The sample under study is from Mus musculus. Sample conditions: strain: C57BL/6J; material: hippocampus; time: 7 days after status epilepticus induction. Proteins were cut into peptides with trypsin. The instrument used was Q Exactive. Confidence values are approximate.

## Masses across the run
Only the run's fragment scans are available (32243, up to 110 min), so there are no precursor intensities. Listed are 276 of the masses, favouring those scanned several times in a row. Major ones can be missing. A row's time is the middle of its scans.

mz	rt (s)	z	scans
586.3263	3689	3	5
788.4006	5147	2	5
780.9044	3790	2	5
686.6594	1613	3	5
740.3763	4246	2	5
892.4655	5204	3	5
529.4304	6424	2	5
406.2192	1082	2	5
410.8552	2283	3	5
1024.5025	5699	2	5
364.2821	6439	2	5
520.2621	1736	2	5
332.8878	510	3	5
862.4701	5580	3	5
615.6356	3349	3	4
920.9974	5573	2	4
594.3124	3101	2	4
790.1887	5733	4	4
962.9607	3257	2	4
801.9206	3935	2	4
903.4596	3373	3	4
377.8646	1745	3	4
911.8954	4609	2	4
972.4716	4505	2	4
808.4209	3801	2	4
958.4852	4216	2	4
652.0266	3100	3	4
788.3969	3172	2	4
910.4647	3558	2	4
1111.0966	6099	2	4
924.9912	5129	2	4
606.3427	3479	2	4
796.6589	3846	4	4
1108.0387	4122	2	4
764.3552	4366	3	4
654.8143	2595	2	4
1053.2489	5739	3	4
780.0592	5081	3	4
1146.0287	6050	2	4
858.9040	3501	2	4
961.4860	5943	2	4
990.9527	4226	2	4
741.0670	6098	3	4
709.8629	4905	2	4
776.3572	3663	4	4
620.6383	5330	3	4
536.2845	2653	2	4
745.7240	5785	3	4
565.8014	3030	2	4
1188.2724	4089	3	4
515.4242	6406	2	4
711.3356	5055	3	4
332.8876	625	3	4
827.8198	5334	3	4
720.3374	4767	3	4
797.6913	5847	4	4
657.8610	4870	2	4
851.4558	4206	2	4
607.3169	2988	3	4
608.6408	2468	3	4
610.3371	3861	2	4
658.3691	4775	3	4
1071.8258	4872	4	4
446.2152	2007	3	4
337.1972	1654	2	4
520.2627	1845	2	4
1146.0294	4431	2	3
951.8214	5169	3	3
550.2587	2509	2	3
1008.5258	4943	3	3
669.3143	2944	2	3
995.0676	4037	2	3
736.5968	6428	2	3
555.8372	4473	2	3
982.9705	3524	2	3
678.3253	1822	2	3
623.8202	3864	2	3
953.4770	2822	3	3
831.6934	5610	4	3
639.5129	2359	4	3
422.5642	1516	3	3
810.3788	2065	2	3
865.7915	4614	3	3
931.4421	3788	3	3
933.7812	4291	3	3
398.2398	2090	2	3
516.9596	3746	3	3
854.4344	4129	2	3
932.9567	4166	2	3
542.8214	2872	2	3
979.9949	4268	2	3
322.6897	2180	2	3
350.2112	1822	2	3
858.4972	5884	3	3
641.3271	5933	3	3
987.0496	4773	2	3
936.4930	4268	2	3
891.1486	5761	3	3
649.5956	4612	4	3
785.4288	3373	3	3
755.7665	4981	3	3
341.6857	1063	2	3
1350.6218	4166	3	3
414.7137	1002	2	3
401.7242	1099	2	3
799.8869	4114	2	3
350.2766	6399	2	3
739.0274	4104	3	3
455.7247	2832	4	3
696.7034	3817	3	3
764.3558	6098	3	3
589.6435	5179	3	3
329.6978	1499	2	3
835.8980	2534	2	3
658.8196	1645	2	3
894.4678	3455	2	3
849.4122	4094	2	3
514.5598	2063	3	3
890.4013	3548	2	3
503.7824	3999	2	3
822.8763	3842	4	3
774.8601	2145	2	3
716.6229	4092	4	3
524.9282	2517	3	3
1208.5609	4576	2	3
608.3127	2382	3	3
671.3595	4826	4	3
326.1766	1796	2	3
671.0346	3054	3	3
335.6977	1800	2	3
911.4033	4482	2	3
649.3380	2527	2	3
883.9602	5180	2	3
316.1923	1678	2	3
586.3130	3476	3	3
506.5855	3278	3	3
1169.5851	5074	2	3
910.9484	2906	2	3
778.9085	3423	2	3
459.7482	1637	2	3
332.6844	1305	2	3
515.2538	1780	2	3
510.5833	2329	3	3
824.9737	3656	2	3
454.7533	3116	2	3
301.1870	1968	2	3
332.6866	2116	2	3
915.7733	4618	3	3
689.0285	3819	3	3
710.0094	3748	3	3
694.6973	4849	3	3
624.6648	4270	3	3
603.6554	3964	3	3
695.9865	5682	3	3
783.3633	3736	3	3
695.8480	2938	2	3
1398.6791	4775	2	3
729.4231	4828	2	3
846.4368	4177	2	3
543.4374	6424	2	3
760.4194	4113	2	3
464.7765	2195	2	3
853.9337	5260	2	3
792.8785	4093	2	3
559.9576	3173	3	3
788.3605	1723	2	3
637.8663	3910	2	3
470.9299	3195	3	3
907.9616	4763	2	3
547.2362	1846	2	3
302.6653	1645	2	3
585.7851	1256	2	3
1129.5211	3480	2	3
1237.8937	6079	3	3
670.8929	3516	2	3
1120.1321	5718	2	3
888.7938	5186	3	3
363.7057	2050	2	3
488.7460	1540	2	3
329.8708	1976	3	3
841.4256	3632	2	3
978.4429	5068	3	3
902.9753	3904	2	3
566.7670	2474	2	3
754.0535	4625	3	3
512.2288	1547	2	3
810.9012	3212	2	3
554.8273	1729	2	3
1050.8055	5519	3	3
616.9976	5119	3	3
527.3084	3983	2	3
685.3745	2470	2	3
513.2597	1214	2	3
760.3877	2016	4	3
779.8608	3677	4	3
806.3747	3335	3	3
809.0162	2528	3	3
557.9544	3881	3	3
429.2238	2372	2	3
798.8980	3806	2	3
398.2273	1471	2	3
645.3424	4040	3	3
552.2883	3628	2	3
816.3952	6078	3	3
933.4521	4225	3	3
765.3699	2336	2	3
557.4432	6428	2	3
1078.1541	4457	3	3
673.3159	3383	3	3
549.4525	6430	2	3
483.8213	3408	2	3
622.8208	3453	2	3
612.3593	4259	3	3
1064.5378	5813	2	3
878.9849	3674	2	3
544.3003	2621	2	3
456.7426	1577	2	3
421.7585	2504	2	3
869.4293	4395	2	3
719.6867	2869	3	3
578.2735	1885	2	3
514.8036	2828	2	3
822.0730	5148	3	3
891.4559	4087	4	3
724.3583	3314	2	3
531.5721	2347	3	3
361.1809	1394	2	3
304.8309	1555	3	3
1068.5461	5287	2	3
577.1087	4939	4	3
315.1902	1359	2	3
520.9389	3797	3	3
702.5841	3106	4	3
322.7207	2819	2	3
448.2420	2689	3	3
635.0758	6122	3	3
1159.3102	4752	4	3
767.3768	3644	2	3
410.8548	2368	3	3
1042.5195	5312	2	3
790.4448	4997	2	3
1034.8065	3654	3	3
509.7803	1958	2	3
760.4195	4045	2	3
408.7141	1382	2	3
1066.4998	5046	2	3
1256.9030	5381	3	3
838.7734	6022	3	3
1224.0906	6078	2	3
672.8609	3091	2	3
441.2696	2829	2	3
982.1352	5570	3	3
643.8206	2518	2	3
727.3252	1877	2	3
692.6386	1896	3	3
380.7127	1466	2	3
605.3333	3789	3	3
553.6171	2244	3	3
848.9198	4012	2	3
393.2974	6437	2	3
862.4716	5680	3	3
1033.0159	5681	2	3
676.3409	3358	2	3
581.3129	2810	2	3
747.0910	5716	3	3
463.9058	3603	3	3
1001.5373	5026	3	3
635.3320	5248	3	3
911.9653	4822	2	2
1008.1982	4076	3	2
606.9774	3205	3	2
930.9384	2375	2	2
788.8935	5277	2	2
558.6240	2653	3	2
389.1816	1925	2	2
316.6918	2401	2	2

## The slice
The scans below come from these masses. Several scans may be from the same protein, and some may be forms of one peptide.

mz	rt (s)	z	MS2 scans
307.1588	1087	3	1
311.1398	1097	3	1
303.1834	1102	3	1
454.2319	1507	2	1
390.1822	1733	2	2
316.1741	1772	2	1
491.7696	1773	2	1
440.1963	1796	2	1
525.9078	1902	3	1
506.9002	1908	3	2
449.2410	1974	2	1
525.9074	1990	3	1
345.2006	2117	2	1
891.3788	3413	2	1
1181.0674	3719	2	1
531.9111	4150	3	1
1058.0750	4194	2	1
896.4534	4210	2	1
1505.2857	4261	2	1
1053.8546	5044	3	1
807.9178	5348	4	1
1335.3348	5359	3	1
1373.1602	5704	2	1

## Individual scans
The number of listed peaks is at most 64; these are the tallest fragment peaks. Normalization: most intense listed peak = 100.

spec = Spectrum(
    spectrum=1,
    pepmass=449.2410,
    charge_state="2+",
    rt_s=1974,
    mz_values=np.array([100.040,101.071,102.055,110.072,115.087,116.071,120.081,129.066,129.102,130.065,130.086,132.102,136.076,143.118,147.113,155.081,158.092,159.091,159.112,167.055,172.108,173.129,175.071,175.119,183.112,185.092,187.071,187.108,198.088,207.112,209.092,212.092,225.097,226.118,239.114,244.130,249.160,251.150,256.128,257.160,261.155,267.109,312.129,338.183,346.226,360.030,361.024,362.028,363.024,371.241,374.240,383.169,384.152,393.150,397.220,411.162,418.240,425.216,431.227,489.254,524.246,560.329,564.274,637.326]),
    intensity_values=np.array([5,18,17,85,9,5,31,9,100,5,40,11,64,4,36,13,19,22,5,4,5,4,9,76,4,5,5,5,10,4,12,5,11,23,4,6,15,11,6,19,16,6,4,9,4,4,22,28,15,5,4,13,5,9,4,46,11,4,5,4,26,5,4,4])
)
Suggested sequence: [Acetyl]-GSSHLLNK
Assignment confidence: firm
What each peak is: 100.040 -> b1 | 110.072 -> immonium H | 129.102 -> y1-18 | 130.086 -> y1-17 | 147.113 -> y1 | 187.071 -> b2 | 244.130 -> y2-17 | 261.155 -> y2 | 312.129 -> int. SSH | 338.183 -> int. SHL | 374.240 -> y3 | 383.169 -> a4 | 393.150 -> b4-18 | 411.162 -> b4 | 425.216 -> int. SSHL | 524.246 -> b5 | 637.326 -> b6

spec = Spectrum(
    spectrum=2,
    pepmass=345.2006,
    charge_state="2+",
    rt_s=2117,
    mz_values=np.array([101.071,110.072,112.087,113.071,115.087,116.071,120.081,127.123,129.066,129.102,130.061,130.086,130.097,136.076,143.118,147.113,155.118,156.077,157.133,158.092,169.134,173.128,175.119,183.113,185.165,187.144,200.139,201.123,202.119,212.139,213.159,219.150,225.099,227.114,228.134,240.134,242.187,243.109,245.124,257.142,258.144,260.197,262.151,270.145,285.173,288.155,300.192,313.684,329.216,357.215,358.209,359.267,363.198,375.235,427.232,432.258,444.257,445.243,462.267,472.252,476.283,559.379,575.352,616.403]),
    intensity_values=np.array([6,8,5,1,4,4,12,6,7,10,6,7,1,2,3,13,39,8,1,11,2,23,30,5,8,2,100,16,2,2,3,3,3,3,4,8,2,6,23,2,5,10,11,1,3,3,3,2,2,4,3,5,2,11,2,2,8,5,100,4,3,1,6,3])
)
Suggested sequence: GGISVTR
Assignment confidence: good
What each peak is: 112.087 -> immonium R-17 | 158.092 -> y1-17 | 173.128 -> int. IS-28 | 175.119 -> y1 | 183.113 -> int. IS-18 | 200.139 -> a3 | 201.123 -> int. IS | 228.134 -> b3 | 240.134 -> int. GIS-18 | 258.144 -> int. GIS | 270.145 -> int. SVT-18 | 288.155 -> int. SVT | 300.192 -> int. ISV | 357.215 -> int. GISV | 358.209 -> y3-17 | 375.235 -> y3 | 444.257 -> y4-18 | 445.243 -> y4-17 | 462.267 -> y4 | 575.352 -> y5

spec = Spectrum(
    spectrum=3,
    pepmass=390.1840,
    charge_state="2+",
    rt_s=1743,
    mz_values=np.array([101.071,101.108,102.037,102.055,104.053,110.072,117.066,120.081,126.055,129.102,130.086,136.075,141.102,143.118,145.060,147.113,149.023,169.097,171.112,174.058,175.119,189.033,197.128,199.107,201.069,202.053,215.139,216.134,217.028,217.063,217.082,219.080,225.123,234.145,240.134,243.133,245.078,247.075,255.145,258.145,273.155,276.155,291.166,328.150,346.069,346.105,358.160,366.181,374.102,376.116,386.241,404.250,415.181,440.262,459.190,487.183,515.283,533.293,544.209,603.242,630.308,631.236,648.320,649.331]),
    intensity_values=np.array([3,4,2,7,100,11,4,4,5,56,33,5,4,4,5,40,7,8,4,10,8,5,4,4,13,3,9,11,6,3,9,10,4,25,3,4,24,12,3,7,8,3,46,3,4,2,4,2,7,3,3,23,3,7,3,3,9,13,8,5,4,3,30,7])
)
Suggested sequence: MDELGSK
Assignment confidence: firm
What each peak is: 101.108 -> immonium K | 102.055 -> immonium E | 104.053 -> immonium M | 117.066 -> int. GS-28 | 129.102 -> y1-18 | 130.086 -> y1-17 | 143.118 -> int. LG-28 | 145.060 -> int. GS | 147.113 -> y1 | 171.112 -> int. LG | 215.139 -> int. EL-28 | 216.134 -> y2-18 | 217.082 -> int. DE-28 | 219.080 -> a2 | 225.123 -> int. EL-18 | 234.145 -> y2 | 243.133 -> int. EL | 245.078 -> int. DE | 247.075 -> b2 | 258.145 -> y5-18^2+ | 273.155 -> y3-18 | 291.166 -> y3 | 358.160 -> int. DEL | 376.116 -> b3 | 386.241 -> y4-18 | 404.250 -> y4 | 415.181 -> int. DELG | 515.283 -> y5-18 | 533.293 -> y5 | 630.308 -> y6-18 | 648.320 -> y6

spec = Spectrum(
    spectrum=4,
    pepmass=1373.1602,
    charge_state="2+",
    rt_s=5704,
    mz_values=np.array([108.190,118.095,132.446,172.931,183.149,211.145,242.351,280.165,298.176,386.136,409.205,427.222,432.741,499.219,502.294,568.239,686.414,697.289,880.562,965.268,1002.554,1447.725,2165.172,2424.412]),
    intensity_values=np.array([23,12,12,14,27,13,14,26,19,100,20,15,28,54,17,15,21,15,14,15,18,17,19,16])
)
Suggested sequence: [Acetyl]-MDPLSELQDDLTLDDTSQALNQLK
Assignment confidence: tentative
What each peak is: 183.149 -> int. PL-28 | 211.145 -> int. PL | 280.165 -> int. PLS-18 | 298.176 -> int. PLS | 386.136 -> b3 | 499.219 -> b4 | 502.294 -> y4 | 568.239 -> b5-18 | 686.414 -> y6 | 697.289 -> b6-18 | 1002.554 -> y9

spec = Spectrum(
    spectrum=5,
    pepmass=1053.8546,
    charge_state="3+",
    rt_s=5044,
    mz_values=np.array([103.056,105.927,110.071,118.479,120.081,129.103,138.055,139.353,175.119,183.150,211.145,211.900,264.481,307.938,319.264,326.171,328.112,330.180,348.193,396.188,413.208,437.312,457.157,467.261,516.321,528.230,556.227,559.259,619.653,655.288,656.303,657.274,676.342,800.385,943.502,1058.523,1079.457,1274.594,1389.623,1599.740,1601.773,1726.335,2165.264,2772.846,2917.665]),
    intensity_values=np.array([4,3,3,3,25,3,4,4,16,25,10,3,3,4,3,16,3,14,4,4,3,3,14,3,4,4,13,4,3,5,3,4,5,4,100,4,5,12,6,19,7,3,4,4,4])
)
Suggested sequence: VTFFQPDDEVVGILPLDSEDPGLC[Carbamidomethyl]EVIR
Assignment confidence: good
What each peak is: 120.081 -> immonium F | 175.119 -> y1 | 183.150 -> int. LP-28 | 211.145 -> int. LP | 326.171 -> int. PLD | 328.112 -> int. PDD | 330.180 -> b3-18 | 348.193 -> b3 | 396.188 -> int. TFF | 437.312 -> int. ILPL | 457.157 -> int. PDDE | 516.321 -> y4 | 655.288 -> int. PDDEVV | 656.303 -> int. PGLC[Carbamidomethyl]EV | 657.274 -> int. PLDSED | 676.342 -> y5 | 800.385 -> y14^2+ | 943.502 -> y8 | 1058.523 -> y9 | 1079.457 -> b9 | 1274.594 -> y11 | 1389.623 -> y12 | 1599.740 -> y14

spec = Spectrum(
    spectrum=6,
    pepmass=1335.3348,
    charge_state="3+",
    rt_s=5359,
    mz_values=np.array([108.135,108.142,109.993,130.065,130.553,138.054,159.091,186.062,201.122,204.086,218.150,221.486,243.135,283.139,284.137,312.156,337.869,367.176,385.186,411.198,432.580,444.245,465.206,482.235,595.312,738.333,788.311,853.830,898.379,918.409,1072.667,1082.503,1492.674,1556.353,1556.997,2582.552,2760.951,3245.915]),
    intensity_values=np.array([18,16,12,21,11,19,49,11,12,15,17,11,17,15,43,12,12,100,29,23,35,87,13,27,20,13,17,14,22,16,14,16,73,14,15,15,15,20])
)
Suggested sequence: LESLTDASSPVSVLVWTTQPWTIPANQAIC[Carbamidomethyl]YMPEAK
Assignment confidence: tentative
What each peak is: 159.091 -> immonium W | 201.122 -> y2-17 | 218.150 -> y2 | 243.135 -> b2 | 283.139 -> int. PAN | 312.156 -> b3-18 | 367.176 -> int. PWT-18 | 385.186 -> int. PWT | 411.198 -> int. PANQ | 444.245 -> y4 | 482.235 -> int. PANQA | 738.333 -> y13-17^2+ | 898.379 -> y7 | 1082.503 -> y9

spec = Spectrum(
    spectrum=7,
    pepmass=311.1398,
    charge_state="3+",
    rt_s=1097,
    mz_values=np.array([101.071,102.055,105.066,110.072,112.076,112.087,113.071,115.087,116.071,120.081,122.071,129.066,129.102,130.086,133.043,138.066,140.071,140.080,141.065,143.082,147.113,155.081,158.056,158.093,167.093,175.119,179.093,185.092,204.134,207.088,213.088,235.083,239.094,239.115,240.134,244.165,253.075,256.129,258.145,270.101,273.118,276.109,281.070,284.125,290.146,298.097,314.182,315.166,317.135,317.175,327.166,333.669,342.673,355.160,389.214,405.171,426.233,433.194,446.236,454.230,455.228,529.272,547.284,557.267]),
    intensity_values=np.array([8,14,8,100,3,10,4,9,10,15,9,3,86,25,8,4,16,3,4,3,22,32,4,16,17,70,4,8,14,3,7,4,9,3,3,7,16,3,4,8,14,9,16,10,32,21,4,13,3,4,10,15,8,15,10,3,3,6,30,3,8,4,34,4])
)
Suggested sequence: SC[Carbamidomethyl]HTGVDR
Assignment confidence: firm
What each peak is: 110.072 -> immonium H | 112.087 -> immonium R-17 | 133.043 -> immonium C(cam) | 158.093 -> y1-17 | 175.119 -> y1 | 240.134 -> int. TGV-18 | 258.145 -> int. TGV | 273.118 -> y2-17 | 290.146 -> y2 | 333.669 -> y6-18^2+ | 342.673 -> y6^2+ | 389.214 -> y3 | 446.236 -> y4 | 529.272 -> y5-18 | 547.284 -> y5

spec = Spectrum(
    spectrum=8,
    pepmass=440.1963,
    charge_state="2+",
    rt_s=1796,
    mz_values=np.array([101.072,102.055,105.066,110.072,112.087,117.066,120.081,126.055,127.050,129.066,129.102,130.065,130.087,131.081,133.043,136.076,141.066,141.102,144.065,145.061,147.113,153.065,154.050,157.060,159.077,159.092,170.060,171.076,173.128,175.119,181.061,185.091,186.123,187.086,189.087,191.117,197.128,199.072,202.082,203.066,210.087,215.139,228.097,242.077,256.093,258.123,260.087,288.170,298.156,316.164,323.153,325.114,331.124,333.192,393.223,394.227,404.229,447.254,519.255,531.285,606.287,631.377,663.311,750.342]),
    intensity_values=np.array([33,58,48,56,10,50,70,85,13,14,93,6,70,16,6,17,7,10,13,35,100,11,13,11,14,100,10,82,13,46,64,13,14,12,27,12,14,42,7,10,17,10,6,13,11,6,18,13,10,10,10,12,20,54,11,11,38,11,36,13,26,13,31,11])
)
Suggested sequence: ESGSDAWK
Assignment confidence: firm
What each peak is: 102.055 -> a1 | 129.102 -> y1-18 | 130.087 -> y1-17 | 147.113 -> y1 | 159.092 -> immonium W | 189.087 -> a2 | 199.072 -> b2-18 | 242.077 -> int. GSD-18 | 256.093 -> b3-18 | 260.087 -> int. GSD | 316.164 -> y2-17 | 323.153 -> y6-18^2+ | 331.124 -> int. GSDA | 333.192 -> y2 | 404.229 -> y3 | 519.255 -> y4 | 606.287 -> y5 | 663.311 -> y6 | 750.342 -> y7

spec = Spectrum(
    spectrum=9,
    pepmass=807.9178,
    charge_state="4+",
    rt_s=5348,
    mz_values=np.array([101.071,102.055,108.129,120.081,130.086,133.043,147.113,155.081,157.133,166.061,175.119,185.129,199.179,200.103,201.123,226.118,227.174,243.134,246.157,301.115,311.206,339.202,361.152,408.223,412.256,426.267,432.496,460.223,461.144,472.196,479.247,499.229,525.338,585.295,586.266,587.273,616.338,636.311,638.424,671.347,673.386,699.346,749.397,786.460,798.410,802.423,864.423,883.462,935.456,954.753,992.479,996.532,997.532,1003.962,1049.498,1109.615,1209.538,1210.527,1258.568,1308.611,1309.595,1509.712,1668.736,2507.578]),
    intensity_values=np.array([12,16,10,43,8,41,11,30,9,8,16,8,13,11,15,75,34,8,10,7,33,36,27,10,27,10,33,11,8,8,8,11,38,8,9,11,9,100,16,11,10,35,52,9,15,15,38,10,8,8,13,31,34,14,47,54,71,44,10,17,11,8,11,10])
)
Suggested sequence: IIAQVLEDNLLPGAIC[Carbamidomethyl]SLVC[Carbamidomethyl]GGADIGTTMAR
Assignment confidence: firm
What each peak is: 101.071 -> immonium Q | 102.055 -> immonium E | 133.043 -> immonium C(cam) | 155.081 -> int. PG | 157.133 -> int. IA-28 | 175.119 -> y1 | 185.129 -> int. IA | 199.179 -> a2 | 200.103 -> int. AQ | 201.123 -> int. SL | 226.118 -> int. PGA | 227.174 -> b2 | 243.134 -> int. LE | 246.157 -> y2 | 301.115 -> int. GGAD | 339.202 -> int. LPGA | 361.152 -> int. IC[Carbamidomethyl]S | 412.256 -> int. IAQV | 426.267 -> b4 | 460.223 -> int. C[Carbamidomethyl]SLV | 499.229 -> int. PGAIC[Carbamidomethyl] | 525.338 -> b5 | 586.266 -> int. PGAIC[Carbamidomethyl]S | 636.311 -> y6 | 638.424 -> b6 | 749.397 -> y7 | 864.423 -> y8 | 935.456 -> y9 | 992.479 -> y10 | 996.532 -> b9 | 997.532 -> b9 iso1 | 1003.962 -> y20^2+ | 1049.498 -> y11 | 1109.615 -> b10 | 1209.538 -> y12 | 1308.611 -> y13 | 1668.736 -> y16

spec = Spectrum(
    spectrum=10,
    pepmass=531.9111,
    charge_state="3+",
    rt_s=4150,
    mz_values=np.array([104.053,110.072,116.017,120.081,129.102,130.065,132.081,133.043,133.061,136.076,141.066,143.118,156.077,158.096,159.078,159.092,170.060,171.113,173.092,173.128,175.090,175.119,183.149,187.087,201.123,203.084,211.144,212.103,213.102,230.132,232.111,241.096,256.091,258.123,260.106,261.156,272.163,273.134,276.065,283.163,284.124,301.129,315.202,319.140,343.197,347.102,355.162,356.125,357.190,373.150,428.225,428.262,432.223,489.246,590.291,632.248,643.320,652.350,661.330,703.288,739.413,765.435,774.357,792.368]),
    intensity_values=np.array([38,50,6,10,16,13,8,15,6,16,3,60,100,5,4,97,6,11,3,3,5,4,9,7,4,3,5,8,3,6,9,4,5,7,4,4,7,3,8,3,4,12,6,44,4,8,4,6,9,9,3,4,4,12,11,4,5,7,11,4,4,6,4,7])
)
Suggested sequence: GLWADC[Carbamidomethyl]VMATGLYH
Assignment confidence: firm
What each peak is: 104.053 -> immonium M | 110.072 -> immonium H | 133.043 -> immonium C(cam) | 136.076 -> immonium Y | 141.066 -> int. TG-18 | 143.118 -> a2 | 156.077 -> y1 | 159.078 -> int. TG | 159.092 -> immonium W | 171.113 -> b2 | 173.092 -> int. AT | 175.090 -> int. MA-28 | 203.084 -> int. MA | 232.111 -> int. C[Carbamidomethyl]V-28 | 258.123 -> int. WA | 260.106 -> int. C[Carbamidomethyl]V | 272.163 -> int. TGL | 276.065 -> int. DC[Carbamidomethyl] | 301.129 -> y2-18 | 319.140 -> y2 | 343.197 -> int. ATGL | 347.102 -> int. ADC[Carbamidomethyl] | 357.190 -> b3 | 373.150 -> int. WAD | 428.225 -> b4 | 432.223 -> y3 | 489.246 -> y4 | 590.291 -> y5 | 643.320 -> y6-18 | 661.330 -> y6 | 703.288 -> b6 | 774.357 -> y7-18 | 792.368 -> y7

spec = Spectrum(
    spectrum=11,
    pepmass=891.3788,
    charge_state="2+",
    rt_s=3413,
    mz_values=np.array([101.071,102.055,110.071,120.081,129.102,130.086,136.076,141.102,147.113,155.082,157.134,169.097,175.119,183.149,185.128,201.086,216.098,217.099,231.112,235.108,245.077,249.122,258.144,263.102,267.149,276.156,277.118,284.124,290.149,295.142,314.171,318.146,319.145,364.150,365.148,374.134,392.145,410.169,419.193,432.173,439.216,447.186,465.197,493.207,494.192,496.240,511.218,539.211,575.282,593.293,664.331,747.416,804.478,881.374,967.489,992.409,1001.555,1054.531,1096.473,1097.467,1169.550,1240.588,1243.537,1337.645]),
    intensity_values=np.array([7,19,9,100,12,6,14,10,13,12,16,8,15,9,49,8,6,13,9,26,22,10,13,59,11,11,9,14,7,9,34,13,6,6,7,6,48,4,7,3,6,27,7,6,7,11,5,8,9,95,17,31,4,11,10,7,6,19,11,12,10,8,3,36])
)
Suggested sequence: FDEFFSQGC[Carbamidomethyl]APGYEK
Assignment confidence: firm
What each peak is: 101.071 -> immonium Q | 102.055 -> immonium E | 120.081 -> immonium F | 129.102 -> y1-18 | 130.086 -> y1-17 | 136.076 -> immonium Y | 141.102 -> int. AP-28 | 147.113 -> y1 | 155.082 -> int. PG | 169.097 -> int. AP | 216.098 -> int. SQ | 235.108 -> a2 | 245.077 -> int. DE | 249.122 -> int. EF-28 | 258.144 -> y2-18 | 263.102 -> b2 | 267.149 -> int. FF-28 | 276.156 -> y2 | 277.118 -> int. EF | 295.142 -> int. FF | 318.146 -> int. PGY | 364.150 -> a3 | 374.134 -> b3-18 | 392.145 -> b3 | 439.216 -> y3 | 447.186 -> int. PGYE | 496.240 -> y4 | 511.218 -> a4 | 539.211 -> b4 | 575.282 -> y5-18 | 593.293 -> y5 | 664.331 -> y6 | 881.374 -> y8 | 992.409 -> y9-17 | 1096.473 -> y10 | 1097.467 -> y10 iso1 | 1243.537 -> y11
Likely interfering peptide: LAEMPADSGYPAYLGAR [z=2] - 175.119 -> y1 | 185.128 -> b2 | 314.171 -> b3 | 747.416 -> y7 | 1054.531 -> y10 | 1169.550 -> y11 | 1240.588 -> y12 | 1337.645 -> y13

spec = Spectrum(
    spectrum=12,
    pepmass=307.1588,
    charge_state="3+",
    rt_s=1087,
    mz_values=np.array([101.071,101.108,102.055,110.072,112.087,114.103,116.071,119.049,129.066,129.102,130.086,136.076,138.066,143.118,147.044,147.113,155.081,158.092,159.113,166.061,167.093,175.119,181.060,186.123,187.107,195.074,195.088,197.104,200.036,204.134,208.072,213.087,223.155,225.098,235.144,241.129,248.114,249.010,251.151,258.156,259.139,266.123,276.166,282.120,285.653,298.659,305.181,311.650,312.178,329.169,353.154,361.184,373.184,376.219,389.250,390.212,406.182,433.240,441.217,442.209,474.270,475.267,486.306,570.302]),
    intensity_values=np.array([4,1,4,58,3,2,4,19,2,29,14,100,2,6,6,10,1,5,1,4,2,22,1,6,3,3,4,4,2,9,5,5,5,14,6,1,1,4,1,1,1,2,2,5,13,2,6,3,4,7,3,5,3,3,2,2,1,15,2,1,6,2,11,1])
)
Suggested sequence: YVSHGATGK
Assignment confidence: firm
What each peak is: 101.071 -> int. GA-28 | 101.108 -> immonium K | 110.072 -> immonium H | 129.066 -> int. GA | 129.102 -> y1-18 | 130.086 -> y1-17 | 136.076 -> immonium Y | 147.113 -> y1 | 167.093 -> int. HG-28 | 186.123 -> y2-18 | 187.107 -> y2-17 | 195.088 -> int. HG | 197.104 -> int. SH-28 | 204.134 -> y2 | 225.098 -> int. SH | 235.144 -> a2 | 266.123 -> int. HGA | 282.120 -> int. SHG | 285.653 -> y6^2+ | 305.181 -> y3 | 329.169 -> y7^2+ | 353.154 -> int. SHGA | 376.219 -> y4 | 433.240 -> y5 | 570.302 -> y6

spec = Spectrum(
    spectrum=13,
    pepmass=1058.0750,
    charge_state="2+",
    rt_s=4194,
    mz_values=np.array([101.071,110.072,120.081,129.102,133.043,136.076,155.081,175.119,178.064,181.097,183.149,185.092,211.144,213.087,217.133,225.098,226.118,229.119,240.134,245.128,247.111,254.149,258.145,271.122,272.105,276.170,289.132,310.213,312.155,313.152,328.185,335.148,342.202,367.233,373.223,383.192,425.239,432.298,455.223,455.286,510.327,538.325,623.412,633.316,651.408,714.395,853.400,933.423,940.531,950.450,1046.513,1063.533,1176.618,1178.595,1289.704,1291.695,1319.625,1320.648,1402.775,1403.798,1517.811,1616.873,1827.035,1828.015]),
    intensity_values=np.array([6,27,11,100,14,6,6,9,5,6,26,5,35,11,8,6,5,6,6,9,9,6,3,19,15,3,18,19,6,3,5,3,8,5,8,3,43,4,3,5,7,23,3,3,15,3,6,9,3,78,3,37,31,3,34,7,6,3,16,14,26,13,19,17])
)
Suggested sequence: C[Carbamidomethyl]KPLVDILILPGYVQAC[Carbamidomethyl]R
Assignment confidence: firm
What each peak is: 101.071 -> immonium Q | 133.043 -> a1 | 136.076 -> immonium Y | 155.081 -> int. PG | 175.119 -> y1 | 183.149 -> int. PL-28 | 211.144 -> int. PL | 229.119 -> int. DI | 271.122 -> b2-18 | 272.105 -> b2-17 | 289.132 -> b2 | 310.213 -> int. PLV | 328.185 -> int. LVD | 335.148 -> y2 | 342.202 -> int. DIL | 425.239 -> int. PLVD | 455.286 -> int. DILI | 538.325 -> int. PLVDI | 633.316 -> y5 | 651.408 -> int. PLVDIL | 853.400 -> y7 | 933.423 -> y8-17 | 950.450 -> y8 | 1046.513 -> y9-17 | 1063.533 -> y9 | 1176.618 -> y10 | 1289.704 -> y11 | 1402.775 -> y12 | 1517.811 -> y13 | 1616.873 -> y14 | 1827.035 -> y16

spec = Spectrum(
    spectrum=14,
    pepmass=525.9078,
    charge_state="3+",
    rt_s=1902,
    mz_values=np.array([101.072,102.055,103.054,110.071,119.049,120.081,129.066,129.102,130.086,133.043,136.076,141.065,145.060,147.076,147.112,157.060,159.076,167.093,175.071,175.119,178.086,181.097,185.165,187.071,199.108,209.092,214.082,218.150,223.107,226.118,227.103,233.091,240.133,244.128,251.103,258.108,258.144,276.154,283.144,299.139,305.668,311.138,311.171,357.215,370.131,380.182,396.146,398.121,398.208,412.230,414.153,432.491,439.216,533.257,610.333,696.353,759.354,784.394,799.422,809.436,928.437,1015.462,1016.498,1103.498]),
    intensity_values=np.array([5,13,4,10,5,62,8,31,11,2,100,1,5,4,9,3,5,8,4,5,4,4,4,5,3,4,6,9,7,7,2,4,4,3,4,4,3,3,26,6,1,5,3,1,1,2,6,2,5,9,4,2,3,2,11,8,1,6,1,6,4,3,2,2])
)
Suggested sequence: FYYSSGSSSPTH[Carbamidomethyl]AK
Assignment confidence: good
What each peak is: 110.071 -> immonium H | 120.081 -> immonium F | 129.102 -> y1-18 | 130.086 -> y1-17 | 136.076 -> immonium Y | 145.060 -> int. SG | 147.076 -> int. SS-28 | 147.112 -> y1 | 157.060 -> int. SS-18 | 175.071 -> int. SS | 181.097 -> int. PT-18 | 199.108 -> int. PT | 218.150 -> y2 | 223.107 -> int. YS-28 | 233.091 -> int. YS-18 | 251.103 -> int. YS | 283.144 -> a2 | 305.668 -> y5^2+ | 311.138 -> b2 | 412.230 -> y3 | 610.333 -> y5 | 784.394 -> y7 | 928.437 -> y9

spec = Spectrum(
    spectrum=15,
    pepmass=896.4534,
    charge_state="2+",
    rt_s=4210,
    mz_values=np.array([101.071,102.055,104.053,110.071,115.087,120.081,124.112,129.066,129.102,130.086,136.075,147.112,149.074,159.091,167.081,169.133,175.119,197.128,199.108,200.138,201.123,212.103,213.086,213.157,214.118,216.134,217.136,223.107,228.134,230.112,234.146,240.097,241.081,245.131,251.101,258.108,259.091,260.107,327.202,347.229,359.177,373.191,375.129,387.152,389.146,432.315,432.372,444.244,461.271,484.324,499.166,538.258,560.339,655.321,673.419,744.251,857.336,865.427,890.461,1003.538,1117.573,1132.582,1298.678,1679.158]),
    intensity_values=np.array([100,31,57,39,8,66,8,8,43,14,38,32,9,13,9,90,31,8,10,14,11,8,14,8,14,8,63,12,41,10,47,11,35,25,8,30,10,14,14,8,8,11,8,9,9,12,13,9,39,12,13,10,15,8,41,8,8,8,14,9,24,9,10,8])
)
Suggested sequence: LMQEEEMNILVNLSK via the M+1 peak
Assignment confidence: good
What each peak is: 101.071 -> immonium Q | 102.055 -> immonium E | 104.053 -> immonium M | 129.102 -> y1-18 | 130.086 -> y1-17 | 147.112 -> y1 | 216.134 -> y2-18 | 217.136 -> a2 | 234.146 -> y2 | 245.131 -> b2 | 327.202 -> int. LVN | 347.229 -> y3 | 359.177 -> int. MNI | 373.191 -> b3 | 387.152 -> int. QEE | 389.146 -> int. MQE | 444.244 -> y4-17 | 461.271 -> y4 | 560.339 -> y5 | 673.419 -> y6

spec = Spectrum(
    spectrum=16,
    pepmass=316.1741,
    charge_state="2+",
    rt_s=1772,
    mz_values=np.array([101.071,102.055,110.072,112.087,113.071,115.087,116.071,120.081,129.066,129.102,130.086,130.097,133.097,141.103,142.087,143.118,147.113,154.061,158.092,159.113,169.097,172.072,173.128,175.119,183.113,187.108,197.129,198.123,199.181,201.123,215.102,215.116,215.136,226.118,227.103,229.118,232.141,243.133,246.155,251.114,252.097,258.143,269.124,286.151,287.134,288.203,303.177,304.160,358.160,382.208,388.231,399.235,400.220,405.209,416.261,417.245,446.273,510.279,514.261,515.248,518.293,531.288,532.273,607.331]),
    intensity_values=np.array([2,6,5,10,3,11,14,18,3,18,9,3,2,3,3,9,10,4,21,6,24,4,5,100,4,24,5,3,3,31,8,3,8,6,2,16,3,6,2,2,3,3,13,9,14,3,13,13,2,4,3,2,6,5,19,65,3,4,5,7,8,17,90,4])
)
Suggested sequence: not identified

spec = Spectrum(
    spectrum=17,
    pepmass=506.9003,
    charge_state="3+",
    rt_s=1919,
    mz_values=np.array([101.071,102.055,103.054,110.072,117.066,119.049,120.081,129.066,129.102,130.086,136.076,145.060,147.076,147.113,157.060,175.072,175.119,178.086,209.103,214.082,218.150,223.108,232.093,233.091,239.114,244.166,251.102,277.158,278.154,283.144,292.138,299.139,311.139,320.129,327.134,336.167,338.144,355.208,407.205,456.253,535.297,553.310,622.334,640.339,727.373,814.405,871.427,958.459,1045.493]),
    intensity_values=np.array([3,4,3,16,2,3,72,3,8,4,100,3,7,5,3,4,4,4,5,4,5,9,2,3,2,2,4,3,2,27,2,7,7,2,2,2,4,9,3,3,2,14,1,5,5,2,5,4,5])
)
Compared with scan 14, the neutral mass is about 57.02 Da lighter. Shared peaks include that scan's b2, y1 and y2. Shifted by that mass, divided by the ion's charge: that scan's y3 to 355.208, y5 to 553.310, y5^2+ to 277.158, y7 to 727.373, y9 to 871.427.
Suggested sequence: FYYSSGSSSPTHAK
Assignment confidence: firm
What each peak is: 110.072 -> immonium H | 117.066 -> int. SG-28 | 120.081 -> immonium F | 129.102 -> y1-18 | 130.086 -> y1-17 | 136.076 -> immonium Y | 145.060 -> int. SG | 147.076 -> int. SS-28 | 147.113 -> y1 | 157.060 -> int. SS-18 | 175.072 -> int. SS | 209.103 -> int. HA | 214.082 -> int. SSG-18 | 218.150 -> y2 | 223.108 -> int. YS-28 | 232.093 -> int. SSG | 233.091 -> int. YS-18 | 239.114 -> int. TH | 251.102 -> int. YS | 277.158 -> y5^2+ | 283.144 -> a2 | 299.139 -> int. YY-28 | 311.139 -> b2 | 327.134 -> int. YY | 336.167 -> int. PTH | 355.208 -> y3 | 407.205 -> int. PTHA | 456.253 -> y4 | 535.297 -> y5-18 | 553.310 -> y5 | 622.334 -> y6-18 | 640.339 -> y6 | 727.373 -> y7 | 814.405 -> y8 | 871.427 -> y9 | 958.459 -> y10 | 1045.493 -> y11

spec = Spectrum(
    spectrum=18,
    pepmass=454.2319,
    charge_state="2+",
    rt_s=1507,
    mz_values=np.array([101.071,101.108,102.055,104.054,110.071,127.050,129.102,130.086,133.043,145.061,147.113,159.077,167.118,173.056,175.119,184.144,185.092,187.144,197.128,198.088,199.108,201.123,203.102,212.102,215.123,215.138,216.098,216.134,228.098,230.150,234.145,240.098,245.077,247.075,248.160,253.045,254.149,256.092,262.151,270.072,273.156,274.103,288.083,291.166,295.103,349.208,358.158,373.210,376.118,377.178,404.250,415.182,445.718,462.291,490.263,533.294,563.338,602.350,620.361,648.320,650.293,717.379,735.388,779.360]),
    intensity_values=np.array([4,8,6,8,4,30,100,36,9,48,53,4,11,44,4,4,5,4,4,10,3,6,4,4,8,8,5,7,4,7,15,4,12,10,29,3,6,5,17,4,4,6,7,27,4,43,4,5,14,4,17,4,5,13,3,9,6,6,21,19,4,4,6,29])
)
Compared with scan 3, the neutral mass is about 128.10 Da heavier. Shared peaks include that scan's y1, y2, y3, y4, y5 and y6.
Suggested sequence: KMDELGSK
Assignment confidence: firm
What each peak is: 101.108 -> a1 | 102.055 -> immonium E | 104.054 -> immonium M | 129.102 -> y1-18 | 130.086 -> y1-17 | 147.113 -> y1 | 216.134 -> y2-18 | 234.145 -> y2 | 273.156 -> y3-18 | 291.166 -> y3 | 376.118 -> int. MDE | 404.250 -> y4 | 415.182 -> int. DELG | 445.718 -> p-17^2+ | 533.294 -> y5 | 648.320 -> y6 | 779.360 -> y7
Likely interfering peptide: DGDGTITTK [z=2] - 173.056 -> b2 | 248.160 -> y2 | 288.083 -> b3 | 349.208 -> y3 | 462.291 -> y4 | 563.338 -> y5 | 620.361 -> y6 | 735.388 -> y7

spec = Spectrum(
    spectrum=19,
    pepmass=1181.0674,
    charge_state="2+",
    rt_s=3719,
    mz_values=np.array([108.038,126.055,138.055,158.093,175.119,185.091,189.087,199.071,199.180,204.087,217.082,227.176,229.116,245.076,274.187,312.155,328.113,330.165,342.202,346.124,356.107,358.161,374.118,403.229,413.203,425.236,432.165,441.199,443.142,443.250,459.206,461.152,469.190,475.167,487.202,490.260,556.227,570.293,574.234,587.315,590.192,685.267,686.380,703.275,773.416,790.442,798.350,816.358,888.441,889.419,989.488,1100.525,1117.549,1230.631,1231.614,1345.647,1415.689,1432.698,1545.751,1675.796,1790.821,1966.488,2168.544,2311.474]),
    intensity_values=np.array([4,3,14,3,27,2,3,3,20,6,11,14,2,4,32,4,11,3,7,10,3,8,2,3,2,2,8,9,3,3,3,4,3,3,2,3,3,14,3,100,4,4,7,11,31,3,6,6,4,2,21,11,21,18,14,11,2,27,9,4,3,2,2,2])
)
Suggested sequence: LLDTEDELSDIQTDSVPSEVR
Assignment confidence: firm
What each peak is: 158.093 -> y1-17 | 175.119 -> y1 | 185.091 -> int. PS | 189.087 -> int. DT-28 | 199.071 -> int. DT-18 | 199.180 -> a2 | 217.082 -> int. DT | 227.176 -> b2 | 229.116 -> int. LD | 245.076 -> int. ED | 274.187 -> y2 | 312.155 -> int. LDT-18 | 328.113 -> int. DTE-18 | 330.165 -> int. LDT | 342.202 -> b3 | 346.124 -> int. DTE | 356.107 -> int. EDE-18 | 358.161 -> int. DEL | 374.118 -> int. EDE | 403.229 -> y3 | 413.203 -> int. VPSE | 425.236 -> b4-18 | 443.250 -> b4 | 459.206 -> int. LDTE | 461.152 -> int. DTED | 475.167 -> int. TEDE | 487.202 -> int. EDEL | 490.260 -> y4 | 570.293 -> y5-17 | 587.315 -> y5 | 686.380 -> y6 | 773.416 -> y7 | 798.350 -> b7-18 | 816.358 -> b7 | 888.441 -> y8 | 989.488 -> y9 | 1100.525 -> y10-17 | 1117.549 -> y10 | 1230.631 -> y11 | 1345.647 -> y12 | 1432.698 -> y13

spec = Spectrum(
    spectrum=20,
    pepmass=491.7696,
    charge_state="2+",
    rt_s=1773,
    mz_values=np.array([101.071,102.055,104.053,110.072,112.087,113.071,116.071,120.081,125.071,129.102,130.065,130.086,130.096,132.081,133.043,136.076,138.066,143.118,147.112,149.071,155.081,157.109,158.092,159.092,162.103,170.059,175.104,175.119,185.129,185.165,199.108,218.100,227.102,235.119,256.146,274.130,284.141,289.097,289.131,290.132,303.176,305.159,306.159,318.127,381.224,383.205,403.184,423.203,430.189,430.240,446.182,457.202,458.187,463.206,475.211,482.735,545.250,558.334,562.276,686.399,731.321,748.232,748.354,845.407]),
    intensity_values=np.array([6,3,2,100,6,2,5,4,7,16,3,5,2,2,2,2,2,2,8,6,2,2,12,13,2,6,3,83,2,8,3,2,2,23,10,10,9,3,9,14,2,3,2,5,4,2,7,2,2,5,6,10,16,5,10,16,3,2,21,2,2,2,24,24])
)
Suggested sequence: unidentified

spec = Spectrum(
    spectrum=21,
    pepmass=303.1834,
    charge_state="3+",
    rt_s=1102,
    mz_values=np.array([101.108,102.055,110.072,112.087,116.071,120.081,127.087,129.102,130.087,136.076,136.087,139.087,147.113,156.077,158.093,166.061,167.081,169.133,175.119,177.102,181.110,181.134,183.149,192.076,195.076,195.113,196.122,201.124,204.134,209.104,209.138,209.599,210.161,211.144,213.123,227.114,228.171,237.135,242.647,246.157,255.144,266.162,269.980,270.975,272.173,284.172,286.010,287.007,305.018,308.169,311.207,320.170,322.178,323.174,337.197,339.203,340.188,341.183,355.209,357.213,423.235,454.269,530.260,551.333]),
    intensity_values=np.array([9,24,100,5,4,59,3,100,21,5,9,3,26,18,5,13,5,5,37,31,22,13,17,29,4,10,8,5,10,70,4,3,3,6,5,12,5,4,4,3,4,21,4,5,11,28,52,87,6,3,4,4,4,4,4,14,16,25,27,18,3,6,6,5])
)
Suggested sequence: KVEPVAHK
Assignment confidence: firm
What each peak is: 101.108 -> a1 | 102.055 -> immonium E | 110.072 -> immonium H | 129.102 -> y1-18 | 130.087 -> y1-17 | 147.113 -> y1 | 210.161 -> b2-18 | 211.144 -> b2-17 | 228.171 -> b2 | 266.162 -> y2-18 | 284.172 -> y2 | 337.197 -> y3-18 | 339.203 -> b3-18 | 340.188 -> b3-17 | 355.209 -> y3 | 357.213 -> b3 | 454.269 -> b4 | 551.333 -> y5

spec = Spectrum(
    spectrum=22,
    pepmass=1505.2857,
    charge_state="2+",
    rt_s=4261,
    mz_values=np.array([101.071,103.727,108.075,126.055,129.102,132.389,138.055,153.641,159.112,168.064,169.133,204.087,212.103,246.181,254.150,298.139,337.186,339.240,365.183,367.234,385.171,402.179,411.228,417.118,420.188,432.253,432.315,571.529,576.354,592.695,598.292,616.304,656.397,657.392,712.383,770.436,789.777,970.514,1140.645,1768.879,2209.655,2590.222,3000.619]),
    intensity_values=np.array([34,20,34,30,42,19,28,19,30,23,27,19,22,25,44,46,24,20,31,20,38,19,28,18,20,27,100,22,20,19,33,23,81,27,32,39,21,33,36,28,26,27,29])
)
Suggested sequence: SFQGPVLIGSAQGGVNIEDVAAENPEAIVK
Assignment confidence: tentative
What each peak is: 101.071 -> immonium Q | 129.102 -> y1-18 | 246.181 -> y2 | 254.150 -> int. GPV | 298.139 -> int. PEA | 367.234 -> int. GPVL | 402.179 -> b4-18 | 420.188 -> b4 | 598.292 -> b6-18 | 616.304 -> b6 | 656.397 -> y6 | 770.436 -> y7 | 970.514 -> y9 | 1140.645 -> y11

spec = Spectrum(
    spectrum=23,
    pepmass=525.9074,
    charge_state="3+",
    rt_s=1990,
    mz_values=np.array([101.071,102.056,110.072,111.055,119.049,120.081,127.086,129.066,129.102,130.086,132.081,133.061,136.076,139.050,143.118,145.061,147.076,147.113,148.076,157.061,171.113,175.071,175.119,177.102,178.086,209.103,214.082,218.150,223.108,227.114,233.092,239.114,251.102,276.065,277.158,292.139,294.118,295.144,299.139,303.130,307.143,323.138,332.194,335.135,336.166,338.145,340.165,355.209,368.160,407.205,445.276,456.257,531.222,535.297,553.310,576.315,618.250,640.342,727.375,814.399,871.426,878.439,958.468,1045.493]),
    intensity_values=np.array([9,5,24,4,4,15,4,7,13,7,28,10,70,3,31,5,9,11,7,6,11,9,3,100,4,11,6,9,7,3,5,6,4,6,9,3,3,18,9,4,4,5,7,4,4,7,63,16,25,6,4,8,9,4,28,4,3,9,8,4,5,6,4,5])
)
Compared with scan 17, the neutral mass is about 57.02 Da heavier. Recurring here: that scan's y5, y5^2+, y6, y7, y8, y9, y10 and y11. Moved by the same mass: scan 17's b2 to 368.160.
Suggested sequence: [Carbamidomethyl]-FYYSSGSSSPTHAK
Assignment confidence: fair
What each peak is: 110.072 -> immonium H | 120.081 -> immonium F | 129.102 -> y1-18 | 130.086 -> y1-17 | 136.076 -> immonium Y | 145.061 -> int. SG | 147.076 -> int. SS-28 | 147.113 -> y1 | 157.061 -> int. SS-18 | 175.071 -> int. SS | 177.102 -> a1 | 209.103 -> int. HA | 218.150 -> y2 | 223.108 -> int. YS-28 | 233.092 -> int. YS-18 | 239.114 -> int. TH | 251.102 -> int. YS | 277.158 -> y5^2+ | 336.166 -> int. PTH | 340.165 -> a2 | 355.209 -> y3 | 368.160 -> b2 | 407.205 -> int. PTHA | 456.257 -> y4 | 531.222 -> b3 | 535.297 -> y5-18 | 553.310 -> y5 | 618.250 -> b4 | 640.342 -> y6 | 727.375 -> y7 | 814.399 -> y8 | 871.426 -> y9 | 958.468 -> y10 | 1045.493 -> y11

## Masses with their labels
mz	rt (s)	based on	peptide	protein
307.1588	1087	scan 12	YVSHGATGK	Ass1
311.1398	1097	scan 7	SC[Carbamidomethyl]HTGVDR	Tf
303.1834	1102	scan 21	KVEPVAHK	Epb41l2
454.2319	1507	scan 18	KMDELGSK	Cldn11
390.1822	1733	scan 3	MDELGSK	Cldn11
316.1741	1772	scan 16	not assigned	-
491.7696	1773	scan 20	not assigned	-
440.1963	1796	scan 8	ESGSDAWK	Aldh7a1
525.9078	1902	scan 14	FYYSSGSSSPTH[Carbamidomethyl]AK	Cldn11
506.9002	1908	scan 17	FYYSSGSSSPTHAK	Cldn11
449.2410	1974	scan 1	[Acetyl]-GSSHLLNK	Ctbp1
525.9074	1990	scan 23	[Carbamidomethyl]-FYYSSGSSSPTHAK (uncertain)	Cldn11, if the peptide is right
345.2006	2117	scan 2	GGISVTR	a variant or close relative of Epb41l2
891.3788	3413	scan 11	FDEFFSQGC[Carbamidomethyl]APGYEK	Tf
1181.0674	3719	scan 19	LLDTEDELSDIQTDSVPSEVR	Pde1a
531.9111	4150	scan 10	GLWADC[Carbamidomethyl]VMATGLYH	Cldn11
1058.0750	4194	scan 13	C[Carbamidomethyl]KPLVDILILPGYVQAC[Carbamidomethyl]R	Cldn11
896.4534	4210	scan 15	LMQEEEMNILVNLSK via the M+1 peak	Pde1a
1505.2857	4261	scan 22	SFQGPVLIGSAQGGVNIEDVAAENPEAIVK (uncertain)	Sucla2, if the peptide is right
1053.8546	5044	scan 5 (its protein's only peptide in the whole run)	VTFFQPDDEVVGILPLDSEDPGLC[Carbamidomethyl]EVIR	Cryzl1 (rests on one peptide)
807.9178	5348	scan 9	IIAQVLEDNLLPGAIC[Carbamidomethyl]SLVC[Carbamidomethyl]GGADIGTTMAR	Aldh7a1
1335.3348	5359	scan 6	LESLTDASSPVSVLVWTTQPWTIPANQAIC[Carbamidomethyl]YMPEAK (uncertain)	Iars2, if the peptide is right
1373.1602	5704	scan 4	[Acetyl]-MDPLSELQDDLTLDDTSQALNQLK (uncertain)	Arhgap1, if the peptide is right

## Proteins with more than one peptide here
- Scans 2 and 21: 2 peptides of Band 4.1-like protein 2 (Epb41l2, O70318) or of its close relatives.
- Scans 3, 10, 13, 14, 17 and 18: 5 peptides of Claudin-11 (Cldn11, Q60771). These scans cover residues 43-82 and 190-203 of its 207 residues. Scan 23 may belong here too.
- Scans 7 and 11: 2 peptides of Serotransferrin (Tf, Q921I1). These scans cover residues 471-478 and 498-512 of its 697 residues.
- Scans 8 and 9: 2 peptides of Alpha-aminoadipic semialdehyde dehydrogenase (Aldh7a1, Q9DBF1). These scans cover residues 233-263 and 507-514 of its 539 residues.
- Scans 15 and 19: 2 peptides of Dual specificity calcium/calmodulin-dependent 3',5'-cyclic nucleotide phosphodiesterase 1A (Pde1a, Q61481). These scans cover residues 74-94 and 299-313 of its 545 residues.